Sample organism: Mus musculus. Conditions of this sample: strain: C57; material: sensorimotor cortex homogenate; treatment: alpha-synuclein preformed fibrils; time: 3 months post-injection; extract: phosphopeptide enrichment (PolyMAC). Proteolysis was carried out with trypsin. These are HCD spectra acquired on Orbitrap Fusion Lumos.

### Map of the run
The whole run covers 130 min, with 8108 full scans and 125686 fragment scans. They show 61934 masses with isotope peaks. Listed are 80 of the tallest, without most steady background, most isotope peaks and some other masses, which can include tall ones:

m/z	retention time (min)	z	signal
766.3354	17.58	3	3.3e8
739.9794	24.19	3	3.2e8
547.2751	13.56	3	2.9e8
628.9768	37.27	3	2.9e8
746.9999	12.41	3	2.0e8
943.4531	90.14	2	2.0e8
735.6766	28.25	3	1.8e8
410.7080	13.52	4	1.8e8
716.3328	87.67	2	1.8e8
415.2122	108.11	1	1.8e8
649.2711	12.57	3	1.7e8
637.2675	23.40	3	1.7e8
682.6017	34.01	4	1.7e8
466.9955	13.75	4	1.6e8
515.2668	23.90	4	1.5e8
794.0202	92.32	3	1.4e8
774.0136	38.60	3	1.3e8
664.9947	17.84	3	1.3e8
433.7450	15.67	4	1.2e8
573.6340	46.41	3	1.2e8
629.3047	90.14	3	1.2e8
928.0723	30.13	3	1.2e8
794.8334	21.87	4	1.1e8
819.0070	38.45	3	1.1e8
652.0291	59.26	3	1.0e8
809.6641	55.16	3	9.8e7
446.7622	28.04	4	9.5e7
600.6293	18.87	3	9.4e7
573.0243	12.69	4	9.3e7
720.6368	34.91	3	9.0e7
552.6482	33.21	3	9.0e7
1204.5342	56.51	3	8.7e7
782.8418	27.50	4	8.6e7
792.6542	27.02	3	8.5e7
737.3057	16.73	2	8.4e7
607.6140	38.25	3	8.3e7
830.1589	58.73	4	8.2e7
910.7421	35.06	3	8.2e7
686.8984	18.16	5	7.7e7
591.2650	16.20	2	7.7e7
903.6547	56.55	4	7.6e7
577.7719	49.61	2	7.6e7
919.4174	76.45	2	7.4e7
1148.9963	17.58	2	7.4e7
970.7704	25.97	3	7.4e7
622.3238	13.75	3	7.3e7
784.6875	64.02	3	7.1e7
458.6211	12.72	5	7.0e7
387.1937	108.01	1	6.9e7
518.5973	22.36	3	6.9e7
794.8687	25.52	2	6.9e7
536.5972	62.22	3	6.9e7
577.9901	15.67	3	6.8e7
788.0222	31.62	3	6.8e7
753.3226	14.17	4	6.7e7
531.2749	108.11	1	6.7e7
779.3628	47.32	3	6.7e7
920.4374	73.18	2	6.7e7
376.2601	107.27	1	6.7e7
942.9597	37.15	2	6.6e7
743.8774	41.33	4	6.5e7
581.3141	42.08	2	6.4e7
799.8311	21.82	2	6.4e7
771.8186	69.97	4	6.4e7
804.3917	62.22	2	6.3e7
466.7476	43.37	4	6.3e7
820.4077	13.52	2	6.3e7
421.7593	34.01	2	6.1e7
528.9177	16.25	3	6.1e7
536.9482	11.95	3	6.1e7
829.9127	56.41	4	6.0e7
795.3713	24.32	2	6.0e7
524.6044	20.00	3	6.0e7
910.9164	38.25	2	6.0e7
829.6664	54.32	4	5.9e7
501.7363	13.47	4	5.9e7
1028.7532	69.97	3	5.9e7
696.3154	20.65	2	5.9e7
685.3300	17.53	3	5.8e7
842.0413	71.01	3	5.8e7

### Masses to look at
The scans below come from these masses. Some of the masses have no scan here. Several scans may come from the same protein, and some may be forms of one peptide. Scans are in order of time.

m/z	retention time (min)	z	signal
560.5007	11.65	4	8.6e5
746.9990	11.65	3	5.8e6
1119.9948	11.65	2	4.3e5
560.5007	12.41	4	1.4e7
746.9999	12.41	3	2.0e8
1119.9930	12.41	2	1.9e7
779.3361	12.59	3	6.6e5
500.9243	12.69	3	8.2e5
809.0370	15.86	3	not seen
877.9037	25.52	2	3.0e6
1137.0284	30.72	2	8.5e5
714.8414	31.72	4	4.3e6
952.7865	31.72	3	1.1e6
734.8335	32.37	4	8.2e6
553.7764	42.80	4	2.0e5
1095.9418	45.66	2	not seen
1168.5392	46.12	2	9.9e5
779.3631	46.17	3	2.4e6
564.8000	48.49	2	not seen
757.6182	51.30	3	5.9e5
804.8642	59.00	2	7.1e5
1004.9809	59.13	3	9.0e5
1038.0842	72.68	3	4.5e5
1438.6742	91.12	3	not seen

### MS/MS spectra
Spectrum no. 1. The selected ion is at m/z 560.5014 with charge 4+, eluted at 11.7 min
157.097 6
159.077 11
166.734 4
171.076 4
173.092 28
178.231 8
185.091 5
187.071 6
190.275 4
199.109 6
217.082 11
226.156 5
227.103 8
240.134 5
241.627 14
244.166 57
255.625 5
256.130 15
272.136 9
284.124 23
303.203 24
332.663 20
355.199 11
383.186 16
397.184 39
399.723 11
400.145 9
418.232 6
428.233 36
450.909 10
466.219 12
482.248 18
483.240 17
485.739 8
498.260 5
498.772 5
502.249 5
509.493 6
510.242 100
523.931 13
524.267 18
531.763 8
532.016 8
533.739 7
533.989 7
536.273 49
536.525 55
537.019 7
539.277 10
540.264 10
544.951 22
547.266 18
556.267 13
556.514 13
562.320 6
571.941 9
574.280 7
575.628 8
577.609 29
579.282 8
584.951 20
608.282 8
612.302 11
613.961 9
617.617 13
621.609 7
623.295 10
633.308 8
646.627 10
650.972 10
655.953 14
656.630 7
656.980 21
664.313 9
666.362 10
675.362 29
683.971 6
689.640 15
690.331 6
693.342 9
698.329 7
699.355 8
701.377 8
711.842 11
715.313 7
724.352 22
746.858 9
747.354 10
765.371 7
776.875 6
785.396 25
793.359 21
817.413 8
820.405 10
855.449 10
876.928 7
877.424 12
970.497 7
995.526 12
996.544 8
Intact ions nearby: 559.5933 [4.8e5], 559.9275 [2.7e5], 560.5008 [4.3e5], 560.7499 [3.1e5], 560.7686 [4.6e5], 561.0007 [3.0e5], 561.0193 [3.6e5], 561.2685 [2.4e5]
Peptide: ATTDNS(ph)PSSKAEDGPAKEEPK (confidence 90%)
Interpreted peaks:
ion	m/z
y2	244.166
y8(2+)	428.233
b2	173.092
y15(2+)	785.396
y15(3+) iso1	524.267
b3-H2O	256.130
y19(3+)	689.640
y18(3+)	655.953
y17(3+)	617.617
y15(3+)	523.931
y17-H3PO4(2+) iso1	877.424
y3-H2O	355.199
y7(2+)	399.723
y8	855.449
y13(2+)	693.342
y6	701.377
y9(2+)	485.739
y9	970.497
y17-H3PO4(2+)	876.928
y15-NH3(2+)	776.875
y4	502.249
y2-H2O	226.156

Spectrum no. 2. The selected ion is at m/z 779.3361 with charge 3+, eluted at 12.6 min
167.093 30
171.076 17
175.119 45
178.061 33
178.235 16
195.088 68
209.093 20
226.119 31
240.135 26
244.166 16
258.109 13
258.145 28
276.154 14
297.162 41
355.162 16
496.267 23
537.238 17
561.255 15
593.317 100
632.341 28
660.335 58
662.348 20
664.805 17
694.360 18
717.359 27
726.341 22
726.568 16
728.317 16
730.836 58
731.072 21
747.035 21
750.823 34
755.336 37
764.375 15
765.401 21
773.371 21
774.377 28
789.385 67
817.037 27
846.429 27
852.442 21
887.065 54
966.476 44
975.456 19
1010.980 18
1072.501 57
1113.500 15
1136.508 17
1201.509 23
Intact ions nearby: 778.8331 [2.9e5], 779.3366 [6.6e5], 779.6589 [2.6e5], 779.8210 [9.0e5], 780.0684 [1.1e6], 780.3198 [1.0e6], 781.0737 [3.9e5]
Peptide: RESSTVGGGS(ph)GDEANSATPPSHR (confidence 98%)
Interpreted peaks:
ion	m/z
y5	593.317
b6	660.335
y1	175.119
y9	966.476
y5(2+)	297.162
TVG internal	258.145
b8	774.377
a6	632.341
b7	717.359
TVG-H2O internal	240.135
b13-H3PO4	1201.509
y4	496.267
y7	765.401
y8	852.442
y6	694.360
b5	561.255

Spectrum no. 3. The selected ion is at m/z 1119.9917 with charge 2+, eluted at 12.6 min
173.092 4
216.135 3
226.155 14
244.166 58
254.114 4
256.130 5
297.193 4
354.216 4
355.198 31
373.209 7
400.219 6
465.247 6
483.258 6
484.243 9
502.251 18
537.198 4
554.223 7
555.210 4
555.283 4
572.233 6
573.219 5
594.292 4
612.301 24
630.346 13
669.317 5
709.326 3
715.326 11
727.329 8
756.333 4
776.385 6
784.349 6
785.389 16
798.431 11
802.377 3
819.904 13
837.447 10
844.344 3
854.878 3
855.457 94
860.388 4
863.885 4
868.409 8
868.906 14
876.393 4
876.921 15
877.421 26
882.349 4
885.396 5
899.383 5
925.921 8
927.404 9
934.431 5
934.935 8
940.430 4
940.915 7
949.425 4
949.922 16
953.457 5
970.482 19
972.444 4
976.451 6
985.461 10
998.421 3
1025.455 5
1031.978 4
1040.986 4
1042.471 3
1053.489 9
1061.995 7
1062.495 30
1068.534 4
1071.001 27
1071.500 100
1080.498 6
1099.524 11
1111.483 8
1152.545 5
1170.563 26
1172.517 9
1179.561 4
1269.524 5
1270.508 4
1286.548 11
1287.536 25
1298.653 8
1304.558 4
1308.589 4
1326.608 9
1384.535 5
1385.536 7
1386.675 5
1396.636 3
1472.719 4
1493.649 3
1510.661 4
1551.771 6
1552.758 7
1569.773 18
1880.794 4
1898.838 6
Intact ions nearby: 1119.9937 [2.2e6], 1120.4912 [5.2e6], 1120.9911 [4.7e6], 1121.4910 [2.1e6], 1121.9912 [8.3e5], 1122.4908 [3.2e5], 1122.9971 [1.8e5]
The same neutral mass as scan 1, in a different charge state. Shared peaks include scan 1's b2, y2, y4, y8, y9 and y15(2+).
Peptide: ATTDNS(ph)PSSKAEDGPAKEEPK (confidence 99%)
Interpreted peaks:
ion	m/z
y8	855.457
y2	244.166
y3-H2O	355.198
prec-H3PO4(2+)	1071.001
y11	1170.563
y17-H3PO4(2+) iso1	877.421
y9	970.482
y4	502.251
y15	1569.773
y15(2+)	785.389
y17-H3PO4(2+)	876.921
y2-H2O	226.155
y16-H3PO4(2+)	819.904
y5	630.346
y10	1099.524
b13-H3PO4	1286.548
y7	798.431
y8-H2O	837.447
y4-H2O	484.243
y18-H3PO4(2+) iso1	934.935
y12	1298.653
y17(2+)	925.921
prec-NH3(2+)	1111.483
y3	373.209
b13 iso1	1385.536
y15-NH3	1552.758
PSSK internal	400.219
y15-H2O(2+)	776.385
y15-H2O	1551.771
b6-H3PO4	572.233
b13	1384.535
y18-H3PO4(2+)	934.431
y9-NH3	953.457
b3-H2O	256.130
y11-H2O	1152.545
b19-H3PO4(2+)	949.425
y14	1472.719
y16-NH3(2+)	860.388
GPAK internal	354.216
b16-H3PO4(2+)	756.333
b2	173.092
PAK internal	297.193
b19(2+)	998.421
b11-H3PO4	1042.471
SK internal	216.135

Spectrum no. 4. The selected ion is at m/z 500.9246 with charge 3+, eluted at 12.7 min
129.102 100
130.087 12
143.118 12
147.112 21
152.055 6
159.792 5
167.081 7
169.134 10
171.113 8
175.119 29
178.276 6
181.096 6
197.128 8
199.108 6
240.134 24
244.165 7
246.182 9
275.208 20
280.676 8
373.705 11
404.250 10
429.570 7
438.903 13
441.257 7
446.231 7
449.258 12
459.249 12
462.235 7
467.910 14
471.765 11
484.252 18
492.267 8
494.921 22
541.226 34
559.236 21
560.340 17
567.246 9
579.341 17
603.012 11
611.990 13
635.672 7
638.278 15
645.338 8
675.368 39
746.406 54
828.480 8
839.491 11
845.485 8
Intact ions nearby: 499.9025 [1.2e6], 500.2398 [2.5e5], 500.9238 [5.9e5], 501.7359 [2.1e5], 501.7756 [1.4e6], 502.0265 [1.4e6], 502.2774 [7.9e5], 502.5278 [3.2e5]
Peptide: EKDDAPVADGVEKK (confidence 99%)
Interpreted peaks:
ion	m/z
y1-H2O	129.102
y7	746.406
y6	675.368
b5-H2O	541.226
b2-H2O	240.134
prec-H2O(3+)	494.921
y1	147.112
b5	559.236
y2	275.208
y5	560.340
b6-H2O	638.278
VA-CO internal	143.118
y1-NH3	130.087
y7(2+)	373.705
y9(2+)	471.765
y3	404.250
PV-CO internal	169.134
PV internal	197.128
VA internal	171.113
y5(2+)	280.676
y8	845.485

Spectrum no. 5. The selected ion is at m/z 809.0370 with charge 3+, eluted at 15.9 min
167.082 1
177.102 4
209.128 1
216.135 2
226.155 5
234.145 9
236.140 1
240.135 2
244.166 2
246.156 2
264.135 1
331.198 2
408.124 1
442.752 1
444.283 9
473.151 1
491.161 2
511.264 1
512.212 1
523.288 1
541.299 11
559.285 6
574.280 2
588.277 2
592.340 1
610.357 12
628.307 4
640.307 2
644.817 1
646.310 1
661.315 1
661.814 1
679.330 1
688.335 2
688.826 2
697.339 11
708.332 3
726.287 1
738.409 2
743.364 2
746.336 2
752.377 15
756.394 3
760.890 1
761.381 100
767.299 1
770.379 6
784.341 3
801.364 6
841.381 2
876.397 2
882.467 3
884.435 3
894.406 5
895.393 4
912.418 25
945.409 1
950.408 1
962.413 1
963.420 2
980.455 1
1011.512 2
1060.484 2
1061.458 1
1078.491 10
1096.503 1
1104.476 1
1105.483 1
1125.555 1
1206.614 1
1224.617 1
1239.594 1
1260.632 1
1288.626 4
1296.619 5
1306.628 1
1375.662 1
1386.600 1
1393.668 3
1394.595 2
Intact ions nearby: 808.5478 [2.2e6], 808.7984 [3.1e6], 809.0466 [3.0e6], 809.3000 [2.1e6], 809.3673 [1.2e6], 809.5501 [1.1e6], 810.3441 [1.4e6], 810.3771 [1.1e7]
Peptide: KEGDGSATTDAAPATS(ph)PKAEEPSK (confidence 50%); KEGDGSATTDAAPAT(ph)SPKAEEPSK (confidence 10%); anything else (confidence 40%)
Localization is not certain.
Interpreted peaks (best match):
ion	m/z
y2	234.145
b8	746.336
y2-H2O	216.135
y3	331.198
b2-H2O	240.135
b12 iso1	1105.483
b12	1104.476
b10	962.413
y12(2+) iso1	661.814
y12(2+)	661.315

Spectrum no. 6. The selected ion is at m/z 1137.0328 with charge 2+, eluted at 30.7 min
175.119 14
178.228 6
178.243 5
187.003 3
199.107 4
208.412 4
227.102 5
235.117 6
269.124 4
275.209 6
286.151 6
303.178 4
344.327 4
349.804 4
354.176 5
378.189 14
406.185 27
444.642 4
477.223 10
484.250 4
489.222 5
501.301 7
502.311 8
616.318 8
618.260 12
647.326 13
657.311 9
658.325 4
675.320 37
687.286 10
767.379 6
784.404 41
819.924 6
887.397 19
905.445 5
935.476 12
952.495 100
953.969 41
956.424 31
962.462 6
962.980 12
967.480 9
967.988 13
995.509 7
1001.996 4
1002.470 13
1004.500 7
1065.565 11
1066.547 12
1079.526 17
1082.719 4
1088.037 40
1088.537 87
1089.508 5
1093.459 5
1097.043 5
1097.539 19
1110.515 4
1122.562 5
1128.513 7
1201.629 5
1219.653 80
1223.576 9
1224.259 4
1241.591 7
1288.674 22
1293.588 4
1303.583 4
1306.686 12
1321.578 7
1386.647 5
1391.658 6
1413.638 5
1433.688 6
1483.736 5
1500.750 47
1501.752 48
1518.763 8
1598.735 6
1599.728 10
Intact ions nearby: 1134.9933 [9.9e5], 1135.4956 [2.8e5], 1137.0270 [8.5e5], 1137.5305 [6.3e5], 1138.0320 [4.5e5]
Peptide: APTPGGGHPDS(ph)PGLPAPAGQQQR (confidence 90%)
Interpreted peaks:
ion	m/z
y9	952.495
prec-H3PO4(2+) iso1	1088.537
y12	1219.653
y15-H3PO4 iso1	1501.752
y15-H3PO4	1500.750
y7	784.404
prec-H3PO4(2+)	1088.037
b8	675.320
b11-H3PO4	956.424
PGGGH internal	406.185
y13-H3PO4	1288.674
b10	887.397
y1	175.119
y20(2+)	1002.470
a8	647.326
y9-NH3	935.476
y10	1065.565
y15 iso1	1599.728
b8-H2O	657.311
b14-H3PO4	1223.576
y5	616.318
b14	1321.578
prec-NH3(2+)	1128.513
y15	1598.735
HP internal	235.117
y2-NH3	286.151
b16-H3PO4	1391.658
y7-NH3	767.379
PAGQ internal	354.176
y13	1386.647
y2	303.178
PGGG internal	269.124
PT internal	199.107
b13-H3PO4	1110.515

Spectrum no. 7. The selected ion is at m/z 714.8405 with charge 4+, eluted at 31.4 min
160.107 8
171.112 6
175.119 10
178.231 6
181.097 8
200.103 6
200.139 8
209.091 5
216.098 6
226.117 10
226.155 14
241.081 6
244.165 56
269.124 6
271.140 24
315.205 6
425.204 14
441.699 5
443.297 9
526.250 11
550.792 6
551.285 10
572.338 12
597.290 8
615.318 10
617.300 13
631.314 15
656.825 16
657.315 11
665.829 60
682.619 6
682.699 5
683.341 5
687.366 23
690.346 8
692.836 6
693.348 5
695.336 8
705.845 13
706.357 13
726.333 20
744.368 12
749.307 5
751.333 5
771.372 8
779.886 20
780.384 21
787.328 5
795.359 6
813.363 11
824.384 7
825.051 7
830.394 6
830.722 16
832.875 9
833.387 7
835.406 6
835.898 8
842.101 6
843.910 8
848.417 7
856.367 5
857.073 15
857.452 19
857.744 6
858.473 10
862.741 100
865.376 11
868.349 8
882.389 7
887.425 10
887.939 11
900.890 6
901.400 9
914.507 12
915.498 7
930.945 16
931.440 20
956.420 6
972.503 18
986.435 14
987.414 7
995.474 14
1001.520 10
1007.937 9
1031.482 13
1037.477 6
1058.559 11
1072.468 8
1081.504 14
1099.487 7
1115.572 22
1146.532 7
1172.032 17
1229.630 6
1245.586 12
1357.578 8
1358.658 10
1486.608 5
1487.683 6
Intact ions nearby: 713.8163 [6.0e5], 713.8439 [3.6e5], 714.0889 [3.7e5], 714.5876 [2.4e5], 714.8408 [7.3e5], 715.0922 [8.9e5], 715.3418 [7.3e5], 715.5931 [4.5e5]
Peptide: AAQPPTETAESSQAEEEKDAVDEAKPK (confidence 99%)
Interpreted peaks:
ion	m/z
y24(3+)	862.741
y2	244.165
b3	271.140
y6	687.366
y14(2+) iso1	780.384
y17(2+) iso1	931.440
y14(2+)	779.886
y9	972.503
y23(3+) iso1	830.722
y17(2+)	930.945
y20(2+)	1081.504
y2-H2O	226.155
PPTE internal	425.204
y18(2+)	995.474
y5	572.338
y13(2+)	744.368
PPTET internal	526.250
y16(2+)	887.425
y12	1358.658
y11(2+)	615.318
y4	443.297
y15(2+)	843.910
b7	695.336
PPTETA internal	597.290
y14-NH3(2+)	771.372
y23(3+)	830.394
y11	1229.630
y15-NH3(2+)	835.406
y10(2+)	550.792

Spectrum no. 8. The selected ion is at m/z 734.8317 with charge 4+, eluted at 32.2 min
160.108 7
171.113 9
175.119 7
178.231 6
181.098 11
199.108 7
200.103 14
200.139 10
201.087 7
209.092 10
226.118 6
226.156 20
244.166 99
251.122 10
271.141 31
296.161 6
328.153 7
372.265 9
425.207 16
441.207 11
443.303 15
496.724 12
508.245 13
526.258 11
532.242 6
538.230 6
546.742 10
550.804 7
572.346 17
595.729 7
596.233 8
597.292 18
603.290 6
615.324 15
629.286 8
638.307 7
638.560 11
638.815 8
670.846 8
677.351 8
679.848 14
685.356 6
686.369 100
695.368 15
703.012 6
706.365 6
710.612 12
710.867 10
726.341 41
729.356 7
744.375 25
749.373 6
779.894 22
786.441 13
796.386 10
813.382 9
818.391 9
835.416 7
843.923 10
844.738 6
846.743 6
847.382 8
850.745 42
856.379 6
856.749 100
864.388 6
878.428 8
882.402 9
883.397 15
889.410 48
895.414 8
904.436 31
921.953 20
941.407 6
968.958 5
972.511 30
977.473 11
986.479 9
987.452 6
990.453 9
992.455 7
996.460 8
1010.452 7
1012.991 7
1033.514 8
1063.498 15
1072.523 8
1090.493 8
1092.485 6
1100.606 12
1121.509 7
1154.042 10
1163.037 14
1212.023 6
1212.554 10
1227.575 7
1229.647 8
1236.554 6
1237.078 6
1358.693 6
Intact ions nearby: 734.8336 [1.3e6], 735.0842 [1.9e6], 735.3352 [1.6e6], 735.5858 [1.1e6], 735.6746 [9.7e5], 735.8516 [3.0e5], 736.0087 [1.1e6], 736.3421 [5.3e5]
Against scan 7, this peptide measures about 79.96 Da heavier. The peaks in common include that scan's y5, y9, y10(2+), y11, y11(2+), y13(2+), y14(2+) and y15(2+). Moved by the same mass, divided by the ion's charge: that scan's y20(2+) to 1121.509, y24(3+) to 889.410.
Peptide: AAQPPTETAESS(ph)QAEEEKDAVDEAKPK (confidence 75%); AAQPPTETAES(ph)SQAEEEKDAVDEAKPK (confidence 25%)
Localization is not certain.
Interpreted peaks (best match):
ion	m/z
y2	244.166
y24(3+)	889.410
b3	271.141
y9	972.511
y13(2+)	744.375
y14(2+)	779.894
y2-H2O	226.156
y17-H3PO4(2+)	921.953
PPTETA internal	597.292
y5	572.346
PPTE internal	425.207
y4	443.303
y11(2+)	615.324
y12(2+)	679.848
y7	786.441
y10	1100.606
PPTET internal	526.258
b8	796.386
y15(2+)	843.923
y3	372.265
y18-H3PO4(2+)	986.479
y16-H3PO4(2+)	878.428
y12-H2O(2+)	670.846
PTETAE internal	629.286
b10	996.460
y20-H3PO4(2+)	1072.523
y11	1229.647
PTE internal	328.153
y15-NH3(2+)	835.416
y20(2+)	1121.509
y10(2+)	550.804
y12	1358.693
y22(2+)	1236.554

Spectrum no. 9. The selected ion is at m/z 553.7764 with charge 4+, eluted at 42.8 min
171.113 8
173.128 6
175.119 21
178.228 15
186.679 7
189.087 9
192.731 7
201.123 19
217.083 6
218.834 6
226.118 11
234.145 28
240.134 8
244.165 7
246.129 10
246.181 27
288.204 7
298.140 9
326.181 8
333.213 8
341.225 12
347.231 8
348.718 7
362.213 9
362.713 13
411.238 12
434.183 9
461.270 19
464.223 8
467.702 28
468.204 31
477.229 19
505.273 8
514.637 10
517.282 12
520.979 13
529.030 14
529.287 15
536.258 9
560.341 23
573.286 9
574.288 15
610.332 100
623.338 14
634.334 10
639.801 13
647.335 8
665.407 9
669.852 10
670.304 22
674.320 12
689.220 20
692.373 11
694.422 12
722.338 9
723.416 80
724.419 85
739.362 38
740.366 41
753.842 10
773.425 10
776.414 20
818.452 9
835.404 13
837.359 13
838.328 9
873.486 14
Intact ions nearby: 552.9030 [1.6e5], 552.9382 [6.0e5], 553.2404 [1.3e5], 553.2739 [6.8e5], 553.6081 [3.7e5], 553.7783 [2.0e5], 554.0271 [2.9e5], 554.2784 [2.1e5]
Peptide: KNS(ph)VSINRPAMSASEVNISK (confidence 45%); KNSVS(ph)INRPAMSASEVNISK (confidence 40%)
Localization is not certain.
Interpreted peaks (best match):
ion	m/z
y2	234.145
y5	560.341
y7	776.414
y4	461.270
b10(2+)	574.288
prec-H3PO4(4+)	529.287
b11(2+)	639.801
b4-H3PO4	411.238
b12-H2O(2+)	674.320
b2-NH3	226.118
b12-H3PO4(2+)	634.334
b14-NH3(2+)	753.842
b13-H3PO4(2+)	669.852
y3	347.231

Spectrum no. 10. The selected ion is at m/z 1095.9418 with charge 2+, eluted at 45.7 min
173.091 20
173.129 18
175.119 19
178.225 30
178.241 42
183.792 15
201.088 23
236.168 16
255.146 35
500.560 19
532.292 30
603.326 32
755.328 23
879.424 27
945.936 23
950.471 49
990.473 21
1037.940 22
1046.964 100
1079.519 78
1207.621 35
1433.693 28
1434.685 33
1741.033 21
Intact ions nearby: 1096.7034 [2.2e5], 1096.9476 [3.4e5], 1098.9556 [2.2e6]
Peptide: SDGESDS(ph)PEKEAEFAPYPR (confidence 50%); SDGES(ph)DSPEKEAEFAPYPR (confidence 35%); S(ph)DGESDSPEKEAEFAPYPR (confidence 5%)
Localization is not certain.
Interpreted peaks (best match):
ion	m/z
prec-H3PO4(2+)	1046.964
y9	1079.519
y8	950.471
y10	1207.621
y2-NH3	255.146
y12 iso1	1434.685
y5	603.326
y4	532.292
y12	1433.693
y7	879.424
EA internal	201.088
y17-H3PO4(2+)	945.936
EA-CO internal	173.091
y1	175.119

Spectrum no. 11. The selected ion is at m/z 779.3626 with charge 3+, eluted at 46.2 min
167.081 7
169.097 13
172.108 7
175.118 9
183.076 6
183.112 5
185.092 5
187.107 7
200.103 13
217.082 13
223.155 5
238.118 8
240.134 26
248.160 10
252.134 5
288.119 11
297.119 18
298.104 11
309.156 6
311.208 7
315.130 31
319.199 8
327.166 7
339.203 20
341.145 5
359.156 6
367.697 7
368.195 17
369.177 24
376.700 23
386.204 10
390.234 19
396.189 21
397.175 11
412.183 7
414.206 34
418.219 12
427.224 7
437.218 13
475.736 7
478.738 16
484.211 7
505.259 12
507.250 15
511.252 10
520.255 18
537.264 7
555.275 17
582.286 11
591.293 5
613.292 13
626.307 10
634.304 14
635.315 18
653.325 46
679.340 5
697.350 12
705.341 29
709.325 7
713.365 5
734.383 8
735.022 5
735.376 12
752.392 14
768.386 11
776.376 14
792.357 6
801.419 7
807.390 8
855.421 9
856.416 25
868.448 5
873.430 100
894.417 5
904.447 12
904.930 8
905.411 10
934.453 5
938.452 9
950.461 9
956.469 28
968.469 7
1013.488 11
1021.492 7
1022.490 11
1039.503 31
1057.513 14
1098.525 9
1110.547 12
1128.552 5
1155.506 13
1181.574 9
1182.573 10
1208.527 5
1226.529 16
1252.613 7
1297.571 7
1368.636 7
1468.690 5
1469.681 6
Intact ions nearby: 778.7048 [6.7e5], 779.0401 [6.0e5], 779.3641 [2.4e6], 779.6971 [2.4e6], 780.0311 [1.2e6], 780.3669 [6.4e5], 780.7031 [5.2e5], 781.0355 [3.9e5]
Peptide: QADVPAAVTDAAATT(ph)PAAEDAATK (confidence 98%)
Interpreted peaks:
ion	m/z
y9	873.430
b7	653.325
b11	1039.503
b3	315.130
y7	705.341
y10-H3PO4	956.469
PAA internal	240.134
PAAE internal	369.177
b4-H2O	396.189
VPAA internal	339.203
y4	390.234
b3-H2O	297.119
b7-H2O	635.315
PAAVTD internal	555.275
y12	1226.529
y10-H3PO4(2+)	478.738
y6	634.304
y8	776.376
b8	752.392
y11-H3PO4	1057.513
b2	200.103
y9(2+)	437.218
PA internal	169.097
y11	1155.506
TD internal	217.082
y5	505.259
b12	1110.547
b8-NH3	735.376
b11-NH3	1022.490
TDA internal	288.119
b3-NH3	298.104
b4-NH3	397.175
b6	582.286
y2	248.160
b13 iso1	1182.573
b5	511.252
y9-H2O	855.421
b10-H2O	950.461
b13	1181.574
b8-H2O	734.383
y3	319.199
b11-H2O	1021.492
a2	172.108
b10	968.469
y13	1297.571
y4-NH3(2+)	187.107
b2-NH3	183.076
TDAA internal	359.156
y12-H2O	1208.527
y12-H3PO4	1128.552

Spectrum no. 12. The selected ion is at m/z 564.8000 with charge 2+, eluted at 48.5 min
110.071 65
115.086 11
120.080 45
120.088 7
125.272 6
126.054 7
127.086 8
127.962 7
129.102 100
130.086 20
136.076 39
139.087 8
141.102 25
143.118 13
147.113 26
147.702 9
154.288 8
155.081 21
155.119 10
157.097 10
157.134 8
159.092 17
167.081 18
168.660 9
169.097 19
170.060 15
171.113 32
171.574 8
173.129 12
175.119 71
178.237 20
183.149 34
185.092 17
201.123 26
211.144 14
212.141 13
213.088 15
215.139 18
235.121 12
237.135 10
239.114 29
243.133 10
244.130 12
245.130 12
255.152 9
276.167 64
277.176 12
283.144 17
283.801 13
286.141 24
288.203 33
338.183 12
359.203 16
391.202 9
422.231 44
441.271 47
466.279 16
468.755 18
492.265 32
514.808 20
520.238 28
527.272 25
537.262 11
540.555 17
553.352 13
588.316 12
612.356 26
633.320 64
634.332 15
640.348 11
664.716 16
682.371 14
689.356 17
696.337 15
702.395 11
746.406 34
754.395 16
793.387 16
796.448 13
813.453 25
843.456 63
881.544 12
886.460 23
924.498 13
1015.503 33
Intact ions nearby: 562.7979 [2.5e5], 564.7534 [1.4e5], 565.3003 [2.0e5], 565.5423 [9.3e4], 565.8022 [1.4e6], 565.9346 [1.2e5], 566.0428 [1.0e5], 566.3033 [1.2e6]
Peptide: LGDPLLEDTR (confidence 99%)
Interpreted peaks:
ion	m/z
y1	175.119
y2	276.167
y5	633.320
y7	843.456
y7(2+)	422.231
y6	746.406
y9	1015.503
b2	171.113
y4	520.238
b3	286.141
a2	143.118

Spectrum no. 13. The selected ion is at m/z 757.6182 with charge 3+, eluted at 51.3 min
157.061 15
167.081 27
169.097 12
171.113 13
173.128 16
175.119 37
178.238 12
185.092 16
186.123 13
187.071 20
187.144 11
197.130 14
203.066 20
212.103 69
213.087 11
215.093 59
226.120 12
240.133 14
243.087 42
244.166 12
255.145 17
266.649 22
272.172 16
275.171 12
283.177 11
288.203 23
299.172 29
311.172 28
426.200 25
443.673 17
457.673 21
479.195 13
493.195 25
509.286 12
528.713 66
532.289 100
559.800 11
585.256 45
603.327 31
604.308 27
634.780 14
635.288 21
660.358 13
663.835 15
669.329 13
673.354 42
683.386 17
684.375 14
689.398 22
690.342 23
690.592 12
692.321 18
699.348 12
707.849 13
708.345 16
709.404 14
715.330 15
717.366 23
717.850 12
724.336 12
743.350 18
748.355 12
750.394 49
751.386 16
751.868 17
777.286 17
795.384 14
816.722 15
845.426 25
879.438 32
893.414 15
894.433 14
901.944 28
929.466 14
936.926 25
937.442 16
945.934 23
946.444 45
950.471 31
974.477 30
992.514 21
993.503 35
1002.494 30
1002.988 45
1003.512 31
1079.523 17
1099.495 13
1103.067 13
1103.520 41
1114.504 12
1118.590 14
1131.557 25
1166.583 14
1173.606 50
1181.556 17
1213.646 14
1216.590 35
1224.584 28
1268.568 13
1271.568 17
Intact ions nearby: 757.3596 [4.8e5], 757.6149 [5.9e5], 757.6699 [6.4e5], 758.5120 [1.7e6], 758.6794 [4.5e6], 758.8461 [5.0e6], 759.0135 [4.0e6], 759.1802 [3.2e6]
Peptide: SDGES(ph)DS(ph)PEKEAEFAPYPR (confidence 80%); S(ph)DGESDS(ph)PEKEAEFAPYPR (confidence 10%)
Localization is not certain.
Interpreted peaks (best match):
ion	m/z
y4	532.289
y6	750.394
y1	175.119
y7	879.438
y8	950.471
y5	603.327
y10(2+)	604.308
y12(2+)	717.366
y4(2+)	266.649
b2	203.066
y9	1079.523
y13-H3PO4(2+)	751.868
y2-NH3	255.145
y2	272.172
y12-H2O(2+)	708.345

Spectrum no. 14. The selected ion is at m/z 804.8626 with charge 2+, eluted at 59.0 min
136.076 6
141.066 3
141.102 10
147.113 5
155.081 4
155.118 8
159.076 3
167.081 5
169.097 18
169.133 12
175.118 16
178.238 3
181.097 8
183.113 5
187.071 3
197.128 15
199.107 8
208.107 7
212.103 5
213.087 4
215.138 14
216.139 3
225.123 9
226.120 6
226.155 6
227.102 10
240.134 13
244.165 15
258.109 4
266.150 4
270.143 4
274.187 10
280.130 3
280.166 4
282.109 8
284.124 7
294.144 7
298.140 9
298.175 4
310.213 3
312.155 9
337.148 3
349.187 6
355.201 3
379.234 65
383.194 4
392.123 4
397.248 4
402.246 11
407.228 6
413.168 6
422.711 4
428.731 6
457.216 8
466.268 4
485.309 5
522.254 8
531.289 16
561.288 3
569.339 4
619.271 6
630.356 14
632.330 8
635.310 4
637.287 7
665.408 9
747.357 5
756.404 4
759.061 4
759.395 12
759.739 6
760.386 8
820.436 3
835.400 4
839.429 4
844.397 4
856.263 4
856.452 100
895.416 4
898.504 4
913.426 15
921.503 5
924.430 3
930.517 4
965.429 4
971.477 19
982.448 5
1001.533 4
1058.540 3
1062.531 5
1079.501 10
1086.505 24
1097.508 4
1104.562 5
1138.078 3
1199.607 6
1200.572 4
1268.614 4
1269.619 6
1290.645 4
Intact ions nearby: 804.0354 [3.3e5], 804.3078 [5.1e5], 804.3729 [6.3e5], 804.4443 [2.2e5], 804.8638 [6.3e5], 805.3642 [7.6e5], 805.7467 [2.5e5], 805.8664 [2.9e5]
Peptide: ELS(ph)LDDPEVEQVR (confidence 99%)
Interpreted peaks:
ion	m/z
y7	856.452
y9	1086.505
y8	971.477
y1	175.118
y4	531.289
y5	630.356
a2	215.138
y6	759.395
y3	402.246
y2	274.187
b2-H2O	225.123
b3-H3PO4	312.155
y7(2+)	428.731
y7-NH3	839.429
b3-H2O	392.123
y11-H3PO4	1268.614

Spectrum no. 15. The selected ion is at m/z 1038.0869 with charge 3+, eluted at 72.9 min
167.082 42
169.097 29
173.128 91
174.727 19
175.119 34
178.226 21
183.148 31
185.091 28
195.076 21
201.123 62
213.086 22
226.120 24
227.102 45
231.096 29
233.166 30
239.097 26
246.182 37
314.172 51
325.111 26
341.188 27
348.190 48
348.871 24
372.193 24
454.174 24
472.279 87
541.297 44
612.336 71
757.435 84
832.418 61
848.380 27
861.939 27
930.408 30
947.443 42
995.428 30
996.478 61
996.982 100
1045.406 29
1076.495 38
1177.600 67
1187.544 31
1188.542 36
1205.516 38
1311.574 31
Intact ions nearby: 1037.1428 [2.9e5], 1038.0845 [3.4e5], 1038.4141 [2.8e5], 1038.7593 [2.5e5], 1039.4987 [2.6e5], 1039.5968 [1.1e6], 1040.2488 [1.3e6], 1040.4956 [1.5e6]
Peptide: SLFLEQS(ph)SAGQYTNSDEEDGYAS(ph)PEVK with an M+1 precursor (confidence 30%); SLFLEQSS(ph)AGQYTNSDEEDGYAS(ph)PEVK with an M+1 precursor (confidence 25%); SLFLEQSSAGQYT(ph)NSDEEDGYAS(ph)PEVK with an M+1 precursor (confidence 15%); SLFLEQSSAGQYTNS(ph)DEEDGYAS(ph)PEVK with an M+1 precursor (confidence 15%); anything else (confidence 15%)
Localization is not certain.
Interpreted peaks (best match):
ion	m/z
a2	173.128
y4	472.279
y6-H3PO4	612.336
b2	201.123
y8-H3PO4	832.418
b3	348.190
y5-H3PO4	541.297
y9-H3PO4	947.443
y11-H3PO4	1205.516
y10-H3PO4	1076.495
y2	246.182
y8	930.408
y9	1045.406

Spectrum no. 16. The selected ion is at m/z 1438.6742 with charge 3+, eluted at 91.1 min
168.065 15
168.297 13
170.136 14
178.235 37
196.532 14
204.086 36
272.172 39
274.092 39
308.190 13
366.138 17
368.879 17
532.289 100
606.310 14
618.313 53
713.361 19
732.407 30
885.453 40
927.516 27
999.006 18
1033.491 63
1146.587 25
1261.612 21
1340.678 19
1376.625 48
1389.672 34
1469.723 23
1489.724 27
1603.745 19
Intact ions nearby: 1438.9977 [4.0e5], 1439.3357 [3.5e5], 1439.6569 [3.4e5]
Peptide: DSILHLHS(ph)PTQVDSGITDNGGGTLDVNIDDIGEDTVPYPR with an M+1 precursor (confidence 60%); DS(ph)ILHLHSPTQVDSGITDNGGGTLDVNIDDIGEDTVPYPR with an M+1 precursor (confidence 20%); DS(ph)ILHLHSPTQVDSGITDN(deam)GGGTLDVNIDDIGEDTVPYPR (confidence 5%); anything else (confidence 15%)
Interpreted peaks (best match):
ion	m/z
y4	532.289
y9	1033.491
y12	1376.625
b8-H3PO4	885.453
y2	272.172
y6	732.407
y13	1489.724
y10	1146.587
y11	1261.612
y14	1603.745
b13-H3PO4(2+)	713.361
b11-H3PO4(2+)	606.310

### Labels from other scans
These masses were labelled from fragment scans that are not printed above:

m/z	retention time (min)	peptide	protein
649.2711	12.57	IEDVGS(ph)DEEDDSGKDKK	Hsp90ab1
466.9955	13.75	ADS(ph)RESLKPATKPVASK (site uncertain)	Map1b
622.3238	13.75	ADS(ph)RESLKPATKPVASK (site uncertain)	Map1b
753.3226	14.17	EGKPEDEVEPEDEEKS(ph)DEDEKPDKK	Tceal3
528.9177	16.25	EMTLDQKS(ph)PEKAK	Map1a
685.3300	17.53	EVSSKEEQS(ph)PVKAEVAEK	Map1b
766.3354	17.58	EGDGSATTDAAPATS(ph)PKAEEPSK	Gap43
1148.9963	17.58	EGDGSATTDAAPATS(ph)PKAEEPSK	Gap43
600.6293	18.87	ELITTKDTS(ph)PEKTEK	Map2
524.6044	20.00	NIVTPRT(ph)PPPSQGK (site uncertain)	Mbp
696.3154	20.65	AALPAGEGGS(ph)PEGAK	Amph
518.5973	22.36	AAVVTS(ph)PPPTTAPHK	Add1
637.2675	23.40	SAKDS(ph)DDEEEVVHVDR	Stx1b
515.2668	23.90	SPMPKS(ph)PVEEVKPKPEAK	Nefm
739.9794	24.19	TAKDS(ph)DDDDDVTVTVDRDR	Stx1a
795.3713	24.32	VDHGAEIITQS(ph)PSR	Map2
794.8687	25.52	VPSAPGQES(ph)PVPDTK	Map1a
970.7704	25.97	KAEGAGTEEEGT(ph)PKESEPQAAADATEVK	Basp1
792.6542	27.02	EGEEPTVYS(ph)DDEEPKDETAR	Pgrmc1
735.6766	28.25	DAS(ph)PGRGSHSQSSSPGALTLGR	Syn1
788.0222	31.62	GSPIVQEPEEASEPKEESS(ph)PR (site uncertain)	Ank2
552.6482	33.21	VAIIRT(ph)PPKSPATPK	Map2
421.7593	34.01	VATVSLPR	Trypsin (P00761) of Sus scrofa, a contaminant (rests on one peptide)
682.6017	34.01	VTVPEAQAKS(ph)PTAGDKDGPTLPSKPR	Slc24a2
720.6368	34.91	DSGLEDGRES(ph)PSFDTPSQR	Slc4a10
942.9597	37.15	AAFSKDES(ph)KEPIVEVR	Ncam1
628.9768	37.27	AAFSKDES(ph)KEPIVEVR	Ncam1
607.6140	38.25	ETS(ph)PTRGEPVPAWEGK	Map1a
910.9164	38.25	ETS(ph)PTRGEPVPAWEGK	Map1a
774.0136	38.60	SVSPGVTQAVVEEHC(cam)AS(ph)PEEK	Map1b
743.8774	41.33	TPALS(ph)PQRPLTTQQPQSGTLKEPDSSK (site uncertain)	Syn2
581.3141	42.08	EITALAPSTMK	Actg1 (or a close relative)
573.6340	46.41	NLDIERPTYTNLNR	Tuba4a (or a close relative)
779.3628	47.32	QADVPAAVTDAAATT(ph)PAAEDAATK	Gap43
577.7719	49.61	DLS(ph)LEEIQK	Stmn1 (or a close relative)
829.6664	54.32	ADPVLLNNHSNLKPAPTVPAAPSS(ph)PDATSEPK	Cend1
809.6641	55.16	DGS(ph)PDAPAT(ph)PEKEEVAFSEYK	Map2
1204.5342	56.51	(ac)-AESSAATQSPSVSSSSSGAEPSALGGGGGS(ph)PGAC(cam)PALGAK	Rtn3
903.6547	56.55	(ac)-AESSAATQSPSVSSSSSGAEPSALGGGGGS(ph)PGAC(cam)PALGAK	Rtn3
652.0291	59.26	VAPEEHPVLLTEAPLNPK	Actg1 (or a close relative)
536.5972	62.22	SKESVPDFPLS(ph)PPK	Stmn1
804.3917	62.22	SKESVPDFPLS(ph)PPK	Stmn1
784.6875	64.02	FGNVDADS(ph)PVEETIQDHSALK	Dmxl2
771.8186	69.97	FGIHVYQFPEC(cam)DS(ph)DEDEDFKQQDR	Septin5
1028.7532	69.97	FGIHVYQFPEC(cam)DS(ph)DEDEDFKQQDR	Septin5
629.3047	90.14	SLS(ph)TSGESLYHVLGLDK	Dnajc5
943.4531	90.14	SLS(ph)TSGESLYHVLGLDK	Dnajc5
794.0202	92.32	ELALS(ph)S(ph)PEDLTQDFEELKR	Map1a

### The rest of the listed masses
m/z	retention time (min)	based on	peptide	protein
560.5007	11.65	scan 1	ATTDNS(ph)PSSKAEDGPAKEEPK	Gap43
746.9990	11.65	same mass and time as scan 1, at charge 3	ATTDNS(ph)PSSKAEDGPAKEEPK	Gap43
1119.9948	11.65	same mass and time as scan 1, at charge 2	ATTDNS(ph)PSSKAEDGPAKEEPK	Gap43
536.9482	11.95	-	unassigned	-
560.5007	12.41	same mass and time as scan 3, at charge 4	ATTDNS(ph)PSSKAEDGPAKEEPK	Gap43
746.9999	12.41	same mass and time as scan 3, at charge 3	ATTDNS(ph)PSSKAEDGPAKEEPK	Gap43
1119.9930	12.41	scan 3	ATTDNS(ph)PSSKAEDGPAKEEPK	Gap43
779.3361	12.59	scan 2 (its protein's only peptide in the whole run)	RESSTVGGGS(ph)GDEANSATPPSHR	Zbtb22 (rests on one peptide)
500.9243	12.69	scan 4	EKDDAPVADGVEKK	Gap43
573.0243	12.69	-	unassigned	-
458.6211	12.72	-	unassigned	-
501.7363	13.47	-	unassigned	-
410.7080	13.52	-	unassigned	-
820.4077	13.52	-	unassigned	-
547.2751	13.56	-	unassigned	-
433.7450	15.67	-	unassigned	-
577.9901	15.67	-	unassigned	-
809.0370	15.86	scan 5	KEGDGSATTDAAPATS(ph)PKAEEPSK (uncertain)	Gap43, if the peptide is right
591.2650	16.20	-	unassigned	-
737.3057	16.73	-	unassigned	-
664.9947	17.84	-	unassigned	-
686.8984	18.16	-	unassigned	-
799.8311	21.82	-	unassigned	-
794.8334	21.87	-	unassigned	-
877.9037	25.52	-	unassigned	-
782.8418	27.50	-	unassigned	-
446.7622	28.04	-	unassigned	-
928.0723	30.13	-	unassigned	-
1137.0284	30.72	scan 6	APTPGGGHPDS(ph)PGLPAPAGQQQR	Apba1
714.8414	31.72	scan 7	AAQPPTETAESSQAEEEKDAVDEAKPK	Gap43
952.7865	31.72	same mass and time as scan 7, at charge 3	AAQPPTETAESSQAEEEKDAVDEAKPK	Gap43
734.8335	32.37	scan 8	AAQPPTETAESS(ph)QAEEEKDAVDEAKPK (site uncertain)	Gap43
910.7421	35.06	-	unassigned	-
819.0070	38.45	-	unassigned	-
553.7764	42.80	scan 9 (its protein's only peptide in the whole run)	KNS(ph)VSINRPAMSASEVNISK (site uncertain)	Ddhd2 (rests on one peptide)
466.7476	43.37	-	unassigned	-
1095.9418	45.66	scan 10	SDGESDS(ph)PEKEAEFAPYPR (site uncertain)	Apba1
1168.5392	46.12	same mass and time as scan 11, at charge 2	QADVPAAVTDAAATT(ph)PAAEDAATK	Gap43
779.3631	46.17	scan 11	QADVPAAVTDAAATT(ph)PAAEDAATK	Gap43
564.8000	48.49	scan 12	LGDPLLEDTR	Aldh9a1
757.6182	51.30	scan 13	SDGES(ph)DS(ph)PEKEAEFAPYPR (site uncertain)	Apba1
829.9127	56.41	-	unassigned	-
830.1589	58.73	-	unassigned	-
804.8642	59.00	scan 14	ELS(ph)LDDPEVEQVR	Aarsd1
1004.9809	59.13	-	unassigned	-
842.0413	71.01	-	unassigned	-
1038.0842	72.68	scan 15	SLFLEQS(ph)SAGQYTNSDEEDGYAS(ph)PEVK with an M+1 precursor (site uncertain)	Rimbp2
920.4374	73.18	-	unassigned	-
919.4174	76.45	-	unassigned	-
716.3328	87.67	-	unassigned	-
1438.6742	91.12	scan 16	DSILHLHS(ph)PTQVDSGITDNGGGTLDVNIDDIGEDTVPYPR with an M+1 precursor (modification uncertain)	Rimbp2
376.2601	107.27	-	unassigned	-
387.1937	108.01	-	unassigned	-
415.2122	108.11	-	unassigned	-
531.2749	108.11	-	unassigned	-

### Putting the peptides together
- Scans 1, 3, 4, 7, 8 and 11: 4 peptides of Neuromodulin (Gap43, P06837). These scans cover residues 68-81 and 137-208 of its 227 residues. Scan 5 may belong here too.
- Scans 6, 10 and 13: 2 peptides of Amyloid-beta A4 precursor protein-binding family A member 1 (Apba1, B2RUJ5). These scans cover residues 246-264 and 307-329 of its 842 residues.
- Scans 15 and 16: 2 peptides of RIMS-binding protein 2 (Rimbp2, A0A571BDA2). These scans cover residues 276-315 and 688-714 of its 1291 residues.